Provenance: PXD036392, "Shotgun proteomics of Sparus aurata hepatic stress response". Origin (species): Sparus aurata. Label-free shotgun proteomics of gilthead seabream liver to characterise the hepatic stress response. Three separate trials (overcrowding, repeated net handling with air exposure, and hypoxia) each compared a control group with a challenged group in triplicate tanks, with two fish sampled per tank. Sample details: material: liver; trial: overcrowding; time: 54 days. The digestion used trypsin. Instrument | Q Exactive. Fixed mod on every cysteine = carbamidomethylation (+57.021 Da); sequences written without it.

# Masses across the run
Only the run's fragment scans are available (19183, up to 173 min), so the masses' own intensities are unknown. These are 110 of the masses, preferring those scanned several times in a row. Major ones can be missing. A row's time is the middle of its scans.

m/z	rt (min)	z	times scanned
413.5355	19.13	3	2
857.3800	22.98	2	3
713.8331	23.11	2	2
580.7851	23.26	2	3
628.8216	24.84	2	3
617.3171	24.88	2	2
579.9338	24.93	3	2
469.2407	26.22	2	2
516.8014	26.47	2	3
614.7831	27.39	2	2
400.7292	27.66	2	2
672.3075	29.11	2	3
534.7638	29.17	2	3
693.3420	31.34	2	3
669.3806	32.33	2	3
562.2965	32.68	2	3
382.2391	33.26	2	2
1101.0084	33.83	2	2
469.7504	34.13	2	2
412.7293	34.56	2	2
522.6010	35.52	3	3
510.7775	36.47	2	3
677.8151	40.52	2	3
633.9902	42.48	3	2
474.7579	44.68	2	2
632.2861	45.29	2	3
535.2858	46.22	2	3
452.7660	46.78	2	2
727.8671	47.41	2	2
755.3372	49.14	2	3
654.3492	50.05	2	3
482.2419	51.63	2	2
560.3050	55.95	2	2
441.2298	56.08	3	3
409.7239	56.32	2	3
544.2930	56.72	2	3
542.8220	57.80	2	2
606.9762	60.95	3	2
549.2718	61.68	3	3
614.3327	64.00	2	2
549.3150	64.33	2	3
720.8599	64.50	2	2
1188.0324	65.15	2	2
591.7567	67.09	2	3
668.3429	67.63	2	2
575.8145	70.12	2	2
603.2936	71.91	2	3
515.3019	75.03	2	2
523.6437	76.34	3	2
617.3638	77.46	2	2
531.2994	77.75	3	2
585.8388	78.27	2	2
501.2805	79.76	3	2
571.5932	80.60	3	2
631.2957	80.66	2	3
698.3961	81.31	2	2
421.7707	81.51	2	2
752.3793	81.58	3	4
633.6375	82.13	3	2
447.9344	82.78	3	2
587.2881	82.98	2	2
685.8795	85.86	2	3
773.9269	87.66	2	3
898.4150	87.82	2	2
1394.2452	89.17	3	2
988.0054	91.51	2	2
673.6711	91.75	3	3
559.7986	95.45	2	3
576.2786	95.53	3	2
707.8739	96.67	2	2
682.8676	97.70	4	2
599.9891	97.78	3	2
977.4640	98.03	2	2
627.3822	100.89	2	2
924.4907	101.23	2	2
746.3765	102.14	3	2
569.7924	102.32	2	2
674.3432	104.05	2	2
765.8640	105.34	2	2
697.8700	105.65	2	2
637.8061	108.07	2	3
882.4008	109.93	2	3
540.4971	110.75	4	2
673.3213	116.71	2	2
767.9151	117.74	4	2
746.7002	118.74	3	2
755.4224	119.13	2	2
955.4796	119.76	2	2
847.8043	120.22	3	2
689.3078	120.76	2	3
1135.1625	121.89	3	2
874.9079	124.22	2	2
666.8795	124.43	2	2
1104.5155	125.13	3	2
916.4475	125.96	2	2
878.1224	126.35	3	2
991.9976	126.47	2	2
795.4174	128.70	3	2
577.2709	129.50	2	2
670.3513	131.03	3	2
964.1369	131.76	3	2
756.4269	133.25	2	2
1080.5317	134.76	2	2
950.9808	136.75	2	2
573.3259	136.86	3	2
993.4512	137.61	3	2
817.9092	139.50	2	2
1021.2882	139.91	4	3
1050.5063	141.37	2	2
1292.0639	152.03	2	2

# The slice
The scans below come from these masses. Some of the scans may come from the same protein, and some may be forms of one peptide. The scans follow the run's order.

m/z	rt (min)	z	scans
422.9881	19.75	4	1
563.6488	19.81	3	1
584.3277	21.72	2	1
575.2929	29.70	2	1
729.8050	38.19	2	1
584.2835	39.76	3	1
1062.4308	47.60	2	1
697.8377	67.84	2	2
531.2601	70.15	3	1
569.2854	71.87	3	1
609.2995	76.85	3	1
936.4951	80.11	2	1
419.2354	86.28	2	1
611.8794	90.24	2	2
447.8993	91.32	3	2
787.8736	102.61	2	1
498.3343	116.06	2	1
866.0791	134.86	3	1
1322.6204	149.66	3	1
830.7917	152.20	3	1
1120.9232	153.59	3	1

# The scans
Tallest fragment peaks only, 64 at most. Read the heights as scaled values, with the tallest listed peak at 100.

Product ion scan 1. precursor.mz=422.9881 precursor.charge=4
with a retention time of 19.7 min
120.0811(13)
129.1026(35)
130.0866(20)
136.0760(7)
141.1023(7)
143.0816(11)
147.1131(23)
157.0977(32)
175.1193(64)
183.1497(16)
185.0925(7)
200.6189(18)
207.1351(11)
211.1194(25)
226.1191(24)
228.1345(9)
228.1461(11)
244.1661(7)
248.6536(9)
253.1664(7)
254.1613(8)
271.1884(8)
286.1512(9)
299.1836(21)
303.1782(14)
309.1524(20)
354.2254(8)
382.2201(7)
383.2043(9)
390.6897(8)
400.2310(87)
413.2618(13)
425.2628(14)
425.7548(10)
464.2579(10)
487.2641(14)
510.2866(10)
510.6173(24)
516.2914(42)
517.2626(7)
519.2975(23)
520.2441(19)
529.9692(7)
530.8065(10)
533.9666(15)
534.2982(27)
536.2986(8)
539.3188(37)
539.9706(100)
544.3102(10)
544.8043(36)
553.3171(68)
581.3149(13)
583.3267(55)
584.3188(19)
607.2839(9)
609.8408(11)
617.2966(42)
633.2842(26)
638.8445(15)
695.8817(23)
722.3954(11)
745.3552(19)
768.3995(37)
Fragment annotation: y1 175.12, y2 303.18, y3 400.23, y3++ 200.62, y4 487.26, y5 584.32, y7 768.40, y9++ 519.30, y11++ 583.33, y13++ 695.88, y13+++ 464.26, y14+++ 516.29, y15+++ 539.97, b2 143.08, b3 299.18, b6 581.31, b11++ 553.32, y2-NH3 286.15, y3-H2O 382.22, y3-NH3 383.20, y9-H2O++ 510.29, y12-NH3++ 638.84, b11-H2O++ 544.31, b11-NH3++ 544.80, a3 271.19, PS-CO internal 157.10, PS internal 185.09, PQ internal 226.12, AR internal 228.15, RP internal 254.16
Sequence: AARPQGALRPSPSPQR
Confidence: 99%

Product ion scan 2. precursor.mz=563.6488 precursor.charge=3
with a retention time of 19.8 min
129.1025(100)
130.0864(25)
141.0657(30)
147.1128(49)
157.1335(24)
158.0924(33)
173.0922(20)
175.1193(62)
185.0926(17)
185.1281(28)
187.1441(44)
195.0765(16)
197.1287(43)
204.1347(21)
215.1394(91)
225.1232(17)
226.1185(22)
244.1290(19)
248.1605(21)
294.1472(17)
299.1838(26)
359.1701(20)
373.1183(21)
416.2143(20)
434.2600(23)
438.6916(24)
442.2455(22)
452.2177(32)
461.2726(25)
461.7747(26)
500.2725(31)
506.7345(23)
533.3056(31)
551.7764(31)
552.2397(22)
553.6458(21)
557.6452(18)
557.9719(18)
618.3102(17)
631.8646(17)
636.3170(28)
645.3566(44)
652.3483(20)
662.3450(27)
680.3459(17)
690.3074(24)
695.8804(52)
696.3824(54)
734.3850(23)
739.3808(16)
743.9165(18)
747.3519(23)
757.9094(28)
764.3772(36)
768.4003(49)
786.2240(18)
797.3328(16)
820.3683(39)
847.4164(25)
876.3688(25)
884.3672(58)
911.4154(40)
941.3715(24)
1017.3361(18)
Same neutral mass as scan 1, at another charge and at about the same time. Shared peaks include that scan's b3, y1, y7 and y13++.
Fragment annotation: y1 175.12, y7 768.40, y13++ 695.88, b3 299.18, b7 652.35, b9++ 461.27, b13++ 645.36, b15++ 757.91, y1-NH3 158.09, prec-H2O+++ 557.65, prec-NH3+++ 557.97, b9++ isotope 461.77, y13++ isotope 696.38
Sequence: AARPQGALRPSPSPQR
Confidence: 90%

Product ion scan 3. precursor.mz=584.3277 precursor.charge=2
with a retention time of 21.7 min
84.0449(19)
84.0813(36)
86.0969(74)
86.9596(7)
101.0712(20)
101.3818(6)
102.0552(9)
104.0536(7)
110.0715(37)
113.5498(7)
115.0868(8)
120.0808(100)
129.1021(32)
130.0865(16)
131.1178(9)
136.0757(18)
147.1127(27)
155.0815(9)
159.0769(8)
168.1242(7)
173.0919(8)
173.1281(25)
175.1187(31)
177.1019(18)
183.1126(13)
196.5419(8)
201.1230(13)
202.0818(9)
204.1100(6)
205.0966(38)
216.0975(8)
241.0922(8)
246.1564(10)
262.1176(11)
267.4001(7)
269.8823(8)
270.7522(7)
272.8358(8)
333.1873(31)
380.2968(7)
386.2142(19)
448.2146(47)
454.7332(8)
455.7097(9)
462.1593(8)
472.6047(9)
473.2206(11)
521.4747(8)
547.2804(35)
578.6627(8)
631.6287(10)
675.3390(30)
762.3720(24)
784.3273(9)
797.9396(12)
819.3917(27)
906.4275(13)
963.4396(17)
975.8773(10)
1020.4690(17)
Fragment annotation: nothing assigned
Sequence: unknown
Some peaks fit a peptide that may have been co-isolated: FGGSGSQVDSAR (2+), giving y1 175.12, b2 205.10, y2 246.16, b3 262.12, y3 333.19, y4 448.21, y5 547.28, y6 675.34, y7 762.37, y8 819.39, y9 906.43, y11 1020.47

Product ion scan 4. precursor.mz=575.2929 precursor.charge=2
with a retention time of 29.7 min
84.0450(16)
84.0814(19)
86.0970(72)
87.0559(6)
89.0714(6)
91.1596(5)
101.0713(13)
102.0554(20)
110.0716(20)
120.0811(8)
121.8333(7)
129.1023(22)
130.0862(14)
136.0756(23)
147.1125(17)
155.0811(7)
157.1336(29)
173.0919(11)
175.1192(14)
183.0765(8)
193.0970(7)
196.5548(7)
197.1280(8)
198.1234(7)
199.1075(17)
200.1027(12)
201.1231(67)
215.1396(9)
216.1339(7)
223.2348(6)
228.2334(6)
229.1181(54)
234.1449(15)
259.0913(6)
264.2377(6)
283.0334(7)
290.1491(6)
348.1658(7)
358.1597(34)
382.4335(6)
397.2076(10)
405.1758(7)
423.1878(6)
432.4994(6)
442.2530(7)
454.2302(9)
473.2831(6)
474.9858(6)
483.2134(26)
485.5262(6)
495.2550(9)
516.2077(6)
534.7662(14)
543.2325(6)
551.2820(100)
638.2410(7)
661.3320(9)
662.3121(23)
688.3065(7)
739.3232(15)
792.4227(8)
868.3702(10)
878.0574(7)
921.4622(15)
Fragment annotation: y1 147.11, y2 234.14, y3 397.21, y4 454.23, y5 551.28, y7 792.42, y8 921.46, b2 229.12, b3 358.16, y1-H2O 129.10, y1-NH3 130.09, y2-H2O 216.13, y6-H2O 661.33, y6-NH3 662.31, a2 201.12, PG internal 155.08, EE internal 259.09, PGYS internal 405.18, immonium E-H2O 84.05, immonium K-NH3 84.08, immonium L/I 86.10, immonium Q 101.07, immonium E 102.06, immonium Y 136.08
Sequence: VEEIQPGYSK
Confidence: 99%

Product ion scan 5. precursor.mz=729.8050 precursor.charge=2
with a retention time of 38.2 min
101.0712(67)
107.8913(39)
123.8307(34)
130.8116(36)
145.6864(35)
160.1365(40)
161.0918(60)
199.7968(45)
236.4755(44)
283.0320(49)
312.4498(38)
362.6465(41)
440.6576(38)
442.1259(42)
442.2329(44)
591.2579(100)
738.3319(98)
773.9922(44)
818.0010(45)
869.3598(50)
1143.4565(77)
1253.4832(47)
Fragment annotation: y5 591.26, y6 738.33, y7 869.36, y11-NH3 1253.48, a2 161.09, immonium Q 101.07
Sequence: TSQGSEMFGEEEK
Confidence: 90%

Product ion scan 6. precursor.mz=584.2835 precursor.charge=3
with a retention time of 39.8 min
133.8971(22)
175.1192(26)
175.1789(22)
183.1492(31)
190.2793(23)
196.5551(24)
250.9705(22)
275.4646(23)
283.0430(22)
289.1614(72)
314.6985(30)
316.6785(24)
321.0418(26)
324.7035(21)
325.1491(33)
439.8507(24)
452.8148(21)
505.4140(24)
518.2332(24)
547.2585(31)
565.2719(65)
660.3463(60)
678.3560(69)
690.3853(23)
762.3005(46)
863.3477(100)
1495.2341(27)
Fragment annotation: y1 175.12, y2 289.16, y4 518.23, y6 762.30, y7 863.35, b5 565.27, b6 678.36, b5-H2O 547.26, b6-H2O 660.35
Sequence: ELQHGIPITDENDNR
Confidence: 99%

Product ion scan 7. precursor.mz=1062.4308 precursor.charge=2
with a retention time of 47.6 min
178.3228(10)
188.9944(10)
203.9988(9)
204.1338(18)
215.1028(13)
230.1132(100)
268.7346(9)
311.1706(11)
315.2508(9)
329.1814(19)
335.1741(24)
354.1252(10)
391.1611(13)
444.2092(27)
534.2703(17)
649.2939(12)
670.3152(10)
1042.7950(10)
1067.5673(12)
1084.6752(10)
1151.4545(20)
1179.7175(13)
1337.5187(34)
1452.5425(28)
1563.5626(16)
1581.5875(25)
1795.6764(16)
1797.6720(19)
Fragment annotation: y2 204.13, y3 335.17, y5 534.27, y6 649.29, y10 1151.45, y12 1337.52, b2 230.11, b3 329.18, b4 444.21, y14-NH3 1563.56, b3-H2O 311.17, VD internal 215.10
Sequence: TQVDVENGEEEEDDAQMGK as its M+1 isotope
Confidence: 90%

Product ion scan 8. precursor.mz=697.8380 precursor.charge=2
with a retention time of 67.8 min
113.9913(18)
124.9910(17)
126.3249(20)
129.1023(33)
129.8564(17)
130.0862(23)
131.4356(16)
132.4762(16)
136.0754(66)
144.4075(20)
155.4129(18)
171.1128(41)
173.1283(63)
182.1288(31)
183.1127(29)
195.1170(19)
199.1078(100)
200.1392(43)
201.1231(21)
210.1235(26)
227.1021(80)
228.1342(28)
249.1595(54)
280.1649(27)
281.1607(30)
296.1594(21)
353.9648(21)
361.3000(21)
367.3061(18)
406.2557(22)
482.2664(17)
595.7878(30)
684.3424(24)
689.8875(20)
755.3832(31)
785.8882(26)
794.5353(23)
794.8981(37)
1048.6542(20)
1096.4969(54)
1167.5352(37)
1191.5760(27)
Fragment annotation: y6 684.34, y7 755.38, y10 1096.50, y11 1167.54, b2 228.13, b2-H2O 210.12, b3-H2O 281.16, a2 200.14, immonium Y 136.08
Sequence: QVAPEDAAAFYGR
Confidence: 90%

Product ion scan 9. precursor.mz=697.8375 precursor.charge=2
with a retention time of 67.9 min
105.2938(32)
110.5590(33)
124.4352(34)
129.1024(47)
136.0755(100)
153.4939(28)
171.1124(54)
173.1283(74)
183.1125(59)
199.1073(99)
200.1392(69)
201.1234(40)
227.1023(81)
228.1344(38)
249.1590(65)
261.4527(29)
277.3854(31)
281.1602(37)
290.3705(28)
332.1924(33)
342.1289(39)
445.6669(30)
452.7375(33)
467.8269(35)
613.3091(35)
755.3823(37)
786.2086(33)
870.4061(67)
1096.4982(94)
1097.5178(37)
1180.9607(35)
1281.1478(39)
The same precursor as scan 8 and at about the same time. Shared peaks include scan 8's b2, y7 and y10.
Fragment annotation: y5 613.31, y7 755.38, y8 870.41, y10 1096.50, b2 228.13, b3-H2O 281.16, a2 200.14, PED internal 342.13, immonium Y 136.08
Sequence: QVAPEDAAAFYGR
Confidence: 90%

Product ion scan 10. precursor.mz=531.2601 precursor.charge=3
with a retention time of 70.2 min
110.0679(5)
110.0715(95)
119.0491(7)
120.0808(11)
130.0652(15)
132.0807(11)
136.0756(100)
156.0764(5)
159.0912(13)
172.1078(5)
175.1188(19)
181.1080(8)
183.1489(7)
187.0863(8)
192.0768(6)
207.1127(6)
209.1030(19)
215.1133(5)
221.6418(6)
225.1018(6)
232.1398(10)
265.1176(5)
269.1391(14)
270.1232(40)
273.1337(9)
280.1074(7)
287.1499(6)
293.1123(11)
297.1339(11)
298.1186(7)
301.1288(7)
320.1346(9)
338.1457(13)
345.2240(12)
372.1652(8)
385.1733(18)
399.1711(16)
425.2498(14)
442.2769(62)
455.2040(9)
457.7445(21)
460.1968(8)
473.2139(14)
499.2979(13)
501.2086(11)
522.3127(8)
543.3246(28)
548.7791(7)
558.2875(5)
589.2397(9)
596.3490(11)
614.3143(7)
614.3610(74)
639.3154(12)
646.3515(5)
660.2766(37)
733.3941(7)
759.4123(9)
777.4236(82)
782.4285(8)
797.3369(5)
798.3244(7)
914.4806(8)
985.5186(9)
Fragment annotation: y1 175.12, y2 232.14, y3 345.22, y4 442.28, y4++ 221.64, y5 543.32, y6 614.36, y7 777.42, y8 914.48, y8++ 457.74, y9 985.52, y11++ 639.32, y2-NH3 215.11, y4-NH3 425.25, y6-H2O 596.35, y7-H2O 759.41, y10-H2O++ 548.78, b2-H2O 297.13, b2-NH3 298.12, b3-H2O 460.20, b4-H2O 589.24, b5-H2O 660.28, b6-H2O 797.34, b6-NH3 798.32, b6-H2O++ 399.17, a2 287.15, AH-CO internal 181.11, AH internal 209.10, YE-CO internal 265.12, HY-CO internal 273.13, YE internal 293.11, HY internal 301.13, EAH-H2O internal 320.13, EAH internal 338.15, AHY internal 372.17, HYAT internal 473.21, YEAH internal 501.21, immonium H 110.07, immonium Y 136.08, immonium W 159.09
Sequence: QWYEAHYATPLGR
Confidence: 99%

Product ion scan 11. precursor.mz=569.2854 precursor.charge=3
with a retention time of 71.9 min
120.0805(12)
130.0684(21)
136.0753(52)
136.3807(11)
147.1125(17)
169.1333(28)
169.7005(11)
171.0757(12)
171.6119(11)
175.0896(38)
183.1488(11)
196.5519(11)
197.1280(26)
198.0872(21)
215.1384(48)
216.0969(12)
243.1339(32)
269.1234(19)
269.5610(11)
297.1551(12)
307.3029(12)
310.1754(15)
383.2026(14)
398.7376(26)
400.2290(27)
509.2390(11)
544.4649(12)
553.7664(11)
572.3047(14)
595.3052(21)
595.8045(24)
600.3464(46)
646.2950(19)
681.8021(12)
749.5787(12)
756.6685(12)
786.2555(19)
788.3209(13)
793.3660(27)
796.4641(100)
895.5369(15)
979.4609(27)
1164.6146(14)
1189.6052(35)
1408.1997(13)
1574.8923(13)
Fragment annotation: y1 147.11, y4 509.24, y5 646.30, y6 793.37, y8 979.46, y10 1189.61, y10++ 595.31, a2 175.09, immonium F 120.08, y10++ isotope 595.80
Sequence: MANTVPLSVFHCTTK
Confidence: 90%

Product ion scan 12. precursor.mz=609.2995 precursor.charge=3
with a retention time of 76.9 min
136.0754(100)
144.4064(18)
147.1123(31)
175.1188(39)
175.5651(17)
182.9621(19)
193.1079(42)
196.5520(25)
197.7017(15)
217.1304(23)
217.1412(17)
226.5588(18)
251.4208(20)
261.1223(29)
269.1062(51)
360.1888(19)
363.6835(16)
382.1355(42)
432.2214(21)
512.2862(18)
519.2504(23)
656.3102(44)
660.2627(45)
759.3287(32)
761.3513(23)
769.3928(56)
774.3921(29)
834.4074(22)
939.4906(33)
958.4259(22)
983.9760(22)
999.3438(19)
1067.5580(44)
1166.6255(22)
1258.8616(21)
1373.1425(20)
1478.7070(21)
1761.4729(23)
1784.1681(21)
Fragment annotation: y1 175.12, y4 519.25, y5 656.31, y6 769.39, y8 939.49, y9 1067.56, y10 1166.63, b2 269.11, b5 660.26, b6 759.33, b8 958.43, b3-H2O 382.14, PY internal 261.12, PYV internal 360.19, immonium Y 136.08
Sequence: HMMPYVQAVIHESQR
Confidence: 99%

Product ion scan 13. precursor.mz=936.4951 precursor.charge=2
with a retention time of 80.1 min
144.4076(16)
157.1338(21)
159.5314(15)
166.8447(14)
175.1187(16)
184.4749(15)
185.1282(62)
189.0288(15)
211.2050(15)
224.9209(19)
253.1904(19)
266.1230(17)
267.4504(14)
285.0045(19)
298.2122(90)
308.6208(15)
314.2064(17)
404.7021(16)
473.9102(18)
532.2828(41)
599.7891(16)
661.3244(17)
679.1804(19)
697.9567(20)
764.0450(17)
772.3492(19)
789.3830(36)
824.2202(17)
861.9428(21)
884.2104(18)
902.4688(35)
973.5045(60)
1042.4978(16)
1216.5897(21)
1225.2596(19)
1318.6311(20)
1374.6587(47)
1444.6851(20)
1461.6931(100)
Fragment annotation: y1 175.12, y6 532.28, y7 661.32, y8 789.38, y9 902.47, y10 973.50, y12 1216.59, y14 1374.66, y15 1461.69, b2 185.13, b3 298.21, y12-H2O++ 599.79, a2 157.13, IIS internal 314.21
Sequence: ALIISGTNEALQETGGAAR
Confidence: 99%

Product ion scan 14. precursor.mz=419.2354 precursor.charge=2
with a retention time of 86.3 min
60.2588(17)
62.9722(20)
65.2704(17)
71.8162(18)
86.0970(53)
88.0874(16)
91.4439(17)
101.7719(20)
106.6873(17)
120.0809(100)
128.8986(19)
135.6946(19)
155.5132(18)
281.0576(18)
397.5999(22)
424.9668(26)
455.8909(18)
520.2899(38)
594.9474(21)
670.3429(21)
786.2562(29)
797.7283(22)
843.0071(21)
Fragment annotation: y4 520.29, immonium L/I 86.10, immonium F 120.08
Sequence: FGLMTLR
Confidence: 60%
Alternatives: none of these (confidence 40%)

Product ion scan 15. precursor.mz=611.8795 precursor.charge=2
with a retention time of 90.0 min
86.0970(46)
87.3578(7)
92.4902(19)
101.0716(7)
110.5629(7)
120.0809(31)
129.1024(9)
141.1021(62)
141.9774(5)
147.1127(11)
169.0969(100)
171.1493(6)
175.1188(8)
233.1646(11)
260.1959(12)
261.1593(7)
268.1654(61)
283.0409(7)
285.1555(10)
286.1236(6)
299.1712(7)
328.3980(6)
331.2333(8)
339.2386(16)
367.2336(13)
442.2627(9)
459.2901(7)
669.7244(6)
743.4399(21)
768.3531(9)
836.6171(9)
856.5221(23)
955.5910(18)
Fragment annotation: y1 147.11, y2 260.20, y3 331.23, y4 459.29, y7 743.44, y8 856.52, y9 955.59, b2 169.10, b3 268.17, b4 367.23, y1-H2O 129.10, y4-NH3 442.26, a2 141.10, a4 339.24, ING internal 285.16, GLQ internal 299.17, immonium L/I 86.10, immonium Q 101.07
Sequence: PAVVINGLQALK
Confidence: 99%

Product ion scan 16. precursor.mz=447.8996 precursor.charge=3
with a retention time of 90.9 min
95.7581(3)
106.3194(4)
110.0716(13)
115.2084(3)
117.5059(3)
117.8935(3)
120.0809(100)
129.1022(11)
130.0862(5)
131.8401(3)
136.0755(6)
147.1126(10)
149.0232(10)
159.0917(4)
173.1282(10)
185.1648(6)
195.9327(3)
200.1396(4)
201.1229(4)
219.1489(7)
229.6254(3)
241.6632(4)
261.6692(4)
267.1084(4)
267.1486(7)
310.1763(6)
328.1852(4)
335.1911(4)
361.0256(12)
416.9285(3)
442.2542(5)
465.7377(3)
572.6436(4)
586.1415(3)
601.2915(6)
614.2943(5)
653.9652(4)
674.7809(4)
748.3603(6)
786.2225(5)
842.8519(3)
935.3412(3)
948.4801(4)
Fragment annotation: y1 147.11, y3 335.19, y5 601.29, y6 748.36, y8 948.48, y1-H2O 129.10, y1-NH3 130.09, y3-H2O++ 159.09, y8-H2O++ 465.74, a2 267.15, SL-CO internal 173.13, SL internal 201.12, HE internal 267.11, immonium H 110.07, immonium F 120.08
Sequence: FFVSLFHETSK
Confidence: 99%

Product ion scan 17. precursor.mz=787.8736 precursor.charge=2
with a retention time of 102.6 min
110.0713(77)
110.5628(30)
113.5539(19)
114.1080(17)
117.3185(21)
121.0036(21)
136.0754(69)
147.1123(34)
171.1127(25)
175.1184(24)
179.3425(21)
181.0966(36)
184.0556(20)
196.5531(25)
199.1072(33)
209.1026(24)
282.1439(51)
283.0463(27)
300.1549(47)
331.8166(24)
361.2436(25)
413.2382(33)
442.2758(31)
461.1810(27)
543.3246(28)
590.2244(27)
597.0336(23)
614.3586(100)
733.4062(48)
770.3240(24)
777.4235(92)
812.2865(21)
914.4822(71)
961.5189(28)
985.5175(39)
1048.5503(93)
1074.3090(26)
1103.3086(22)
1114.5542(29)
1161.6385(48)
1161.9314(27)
Relative to scan 10, the neutral mass is about 17.03 Da lighter. The peaks in common include that scan's y1, y4, y5, y6, y7, y8 and y9.
Fragment annotation: y1 175.12, y4 442.28, y5 543.32, y6 614.36, y7 777.42, y8 914.48, y9 985.52, y10 1114.55, b3 461.18, b4 590.22, LG internal 171.11, TP-H2O internal 181.10, TP internal 199.11, AH internal 209.10, immonium H 110.07, immonium Y 136.08
Sequence: (pyro)-QWYEAHYATPLGR
Confidence: 99%

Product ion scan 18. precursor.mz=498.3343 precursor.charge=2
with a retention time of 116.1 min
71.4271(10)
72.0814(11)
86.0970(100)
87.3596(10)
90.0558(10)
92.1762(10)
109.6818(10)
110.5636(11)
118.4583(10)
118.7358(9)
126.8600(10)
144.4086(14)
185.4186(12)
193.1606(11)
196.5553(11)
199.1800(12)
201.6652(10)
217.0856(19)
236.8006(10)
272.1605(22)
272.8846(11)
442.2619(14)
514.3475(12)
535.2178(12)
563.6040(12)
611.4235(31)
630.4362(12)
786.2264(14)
Fragment annotation: b3 272.16, b6 611.42, immonium L/I 86.10
Sequence: TGLILLPLR
Confidence: 90%

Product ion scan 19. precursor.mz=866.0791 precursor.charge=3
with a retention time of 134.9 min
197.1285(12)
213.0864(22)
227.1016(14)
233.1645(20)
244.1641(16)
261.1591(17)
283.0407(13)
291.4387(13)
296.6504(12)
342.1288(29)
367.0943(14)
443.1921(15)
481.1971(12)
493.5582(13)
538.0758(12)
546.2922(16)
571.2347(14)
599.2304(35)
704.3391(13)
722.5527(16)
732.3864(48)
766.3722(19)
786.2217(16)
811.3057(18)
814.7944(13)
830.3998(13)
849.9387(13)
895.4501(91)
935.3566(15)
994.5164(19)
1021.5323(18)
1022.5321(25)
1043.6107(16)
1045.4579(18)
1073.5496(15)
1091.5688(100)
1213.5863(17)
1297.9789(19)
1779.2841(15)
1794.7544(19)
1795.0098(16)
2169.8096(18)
Fragment annotation: y2 244.16, y7 732.39, y8 895.45, y9 994.52, y10 1091.57, y10++ 546.29, b2 261.16, b9 1045.46, y10-H2O 1073.55, a2 233.16, PV internal 197.13, PD internal 213.09, PE internal 227.10, PED internal 342.13, PEDAGE internal 599.23
Sequence: FIWPEDAGEPDFTPVYGTTQTPK
Confidence: 90%

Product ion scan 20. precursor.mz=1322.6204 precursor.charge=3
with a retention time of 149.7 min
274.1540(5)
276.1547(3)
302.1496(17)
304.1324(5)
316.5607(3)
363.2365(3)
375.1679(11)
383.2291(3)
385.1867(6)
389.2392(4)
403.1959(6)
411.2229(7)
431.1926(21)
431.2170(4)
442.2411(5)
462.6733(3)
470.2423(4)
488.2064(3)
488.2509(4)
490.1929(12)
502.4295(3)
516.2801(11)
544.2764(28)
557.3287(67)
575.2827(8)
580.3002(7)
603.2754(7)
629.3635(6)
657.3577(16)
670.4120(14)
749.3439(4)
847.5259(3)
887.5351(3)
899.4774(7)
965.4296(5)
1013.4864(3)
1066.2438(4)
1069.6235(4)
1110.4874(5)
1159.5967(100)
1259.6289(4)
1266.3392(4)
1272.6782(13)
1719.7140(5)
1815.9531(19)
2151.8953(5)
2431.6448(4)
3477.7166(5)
Fragment annotation: y2 276.15, y3 389.24, y5 557.33, y6 670.41, y8 899.48, y10 1159.60, y10++ 580.30, y11 1272.68, y16 1815.95, b3 304.13, b4 375.17, b5 488.25, b6 575.28, b8 749.34, b10 965.43, b5-H2O 470.24, FGP internal 302.15, PALE internal 411.22, PGFE internal 431.19, PYND internal 490.19, PGFEL internal 544.28, PYNDI internal 603.28, PGFELI internal 657.36
Sequence: TMAAISSSTDPSSYDGFGPFMPGFELIPYNDIPALEK
Confidence: 90%

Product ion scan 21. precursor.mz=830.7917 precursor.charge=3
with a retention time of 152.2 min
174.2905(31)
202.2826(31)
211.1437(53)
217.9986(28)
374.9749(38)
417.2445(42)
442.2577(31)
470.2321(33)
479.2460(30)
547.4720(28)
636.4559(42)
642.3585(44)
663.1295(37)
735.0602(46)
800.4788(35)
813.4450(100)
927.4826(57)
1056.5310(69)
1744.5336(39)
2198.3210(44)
Fragment annotation: y3 417.24, y7 813.45, y8 927.48, y9 1056.53, b2 211.14, PIFGNL internal 642.36
Sequence: PIPIFGNLLELNLENPLADLER
Confidence: 60%
Alternatives: none of these (confidence 40%)

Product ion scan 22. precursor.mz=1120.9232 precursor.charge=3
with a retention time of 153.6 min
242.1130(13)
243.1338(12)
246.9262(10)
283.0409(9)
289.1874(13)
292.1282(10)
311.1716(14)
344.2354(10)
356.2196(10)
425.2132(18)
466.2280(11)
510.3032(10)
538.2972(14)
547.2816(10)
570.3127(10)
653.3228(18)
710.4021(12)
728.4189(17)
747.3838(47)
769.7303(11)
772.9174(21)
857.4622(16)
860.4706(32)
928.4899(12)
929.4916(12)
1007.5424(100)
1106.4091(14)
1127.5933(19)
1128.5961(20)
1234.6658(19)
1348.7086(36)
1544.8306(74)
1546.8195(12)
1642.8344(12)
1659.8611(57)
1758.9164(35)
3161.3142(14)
Fragment annotation: y3 289.19, y7 747.38, y8 860.47, y9 1007.54, y11 1234.67, y12 1348.71, y14 1544.83, y14++ 772.92, y15 1659.86, y16 1758.92, b7 728.42, b8 857.46, b9 928.49, b11 1127.59, y15-NH3 1642.83, b3-H2O 242.11, b7-H2O 710.40, LE internal 243.13, SGF internal 292.13, PVN internal 311.17, LEL internal 356.22, PVNN internal 425.21, PVNNI internal 538.30, b9 isotope 929.49, b11 isotope 1128.60
Sequence: GTTLELLEAQAASGFIVDPVNNIFLTVEEAAK
Confidence: 90%

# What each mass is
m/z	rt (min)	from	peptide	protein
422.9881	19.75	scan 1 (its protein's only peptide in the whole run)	AARPQGALRPSPSPQR	non-specific serine/threonine protein kinase (A0A671Y3S1) (rests on one peptide)
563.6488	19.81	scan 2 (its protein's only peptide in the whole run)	AARPQGALRPSPSPQR	non-specific serine/threonine protein kinase (A0A671Y3S1) (rests on one peptide)
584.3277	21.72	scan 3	unassigned	-
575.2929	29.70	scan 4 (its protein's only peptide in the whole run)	VEEIQPGYSK	Regulator of microtubule dynamics protein 2 (A0A671TSQ5) (rests on one peptide)
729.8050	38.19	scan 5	TSQGSEMFGEEEK	DSP
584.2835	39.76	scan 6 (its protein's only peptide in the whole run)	ELQHGIPITDENDNR	SFXN1 (rests on one peptide)
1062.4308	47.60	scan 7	TQVDVENGEEEEDDAQMGK as its M+1 isotope	LMNB2
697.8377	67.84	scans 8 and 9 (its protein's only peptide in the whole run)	QVAPEDAAAFYGR	RAB20 (rests on one peptide)
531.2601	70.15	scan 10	QWYEAHYATPLGR	RPS8
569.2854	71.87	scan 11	MANTVPLSVFHCTTK	Cytochrome P450, family 2, subfamily X, polypeptide 9 (A0A671VJ39)
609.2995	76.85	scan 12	HMMPYVQAVIHESQR	Cytochrome P450, family 2, subfamily X, polypeptide 9 (A0A671VJ39)
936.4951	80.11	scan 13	ALIISGTNEALQETGGAAR	ITIH3
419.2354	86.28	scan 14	FGLMTLR (uncertain)	Cytochrome P450, family 2, subfamily X, polypeptide 9 (A0A671VJ39), if the peptide is right
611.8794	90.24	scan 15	PAVVINGLQALK	Cytochrome P450, family 2, subfamily X, polypeptide 9 (A0A671VJ39)
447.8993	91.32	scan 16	FFVSLFHETSK	Cytochrome P450, family 2, subfamily X, polypeptide 9 (A0A671VJ39)
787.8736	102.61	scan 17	(pyro)-QWYEAHYATPLGR	RPS8
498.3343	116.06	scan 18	TGLILLPLR	DSP
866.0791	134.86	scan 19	FIWPEDAGEPDFTPVYGTTQTPK	Cytochrome P450, family 2, subfamily X, polypeptide 9 (A0A671VJ39)
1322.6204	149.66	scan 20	TMAAISSSTDPSSYDGFGPFMPGFELIPYNDIPALEK	OAT
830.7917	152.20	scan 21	PIPIFGNLLELNLENPLADLER (uncertain)	Cytochrome P450, family 2, subfamily X, polypeptide 9 (A0A671VJ39), if the peptide is right
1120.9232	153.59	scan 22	GTTLELLEAQAASGFIVDPVNNIFLTVEEAAK	DSP

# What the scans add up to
- Scans 5, 18 and 22: 3 peptides of Desmoplakin (DSP, A0A671Y523). These scans cover residues 594-606, 2131-2162 and 2284-2292 of its 2715 residues.
- Scans 11, 12, 15, 16 and 19: 5 peptides of Cytochrome P450, family 2, subfamily X, polypeptide 9 (LOC115586055, A0A671VJ39). These scans cover residues 72-83, 203-213, 348-377 and 463-485 of its 494 residues. Scans 14 and 21 may belong here too.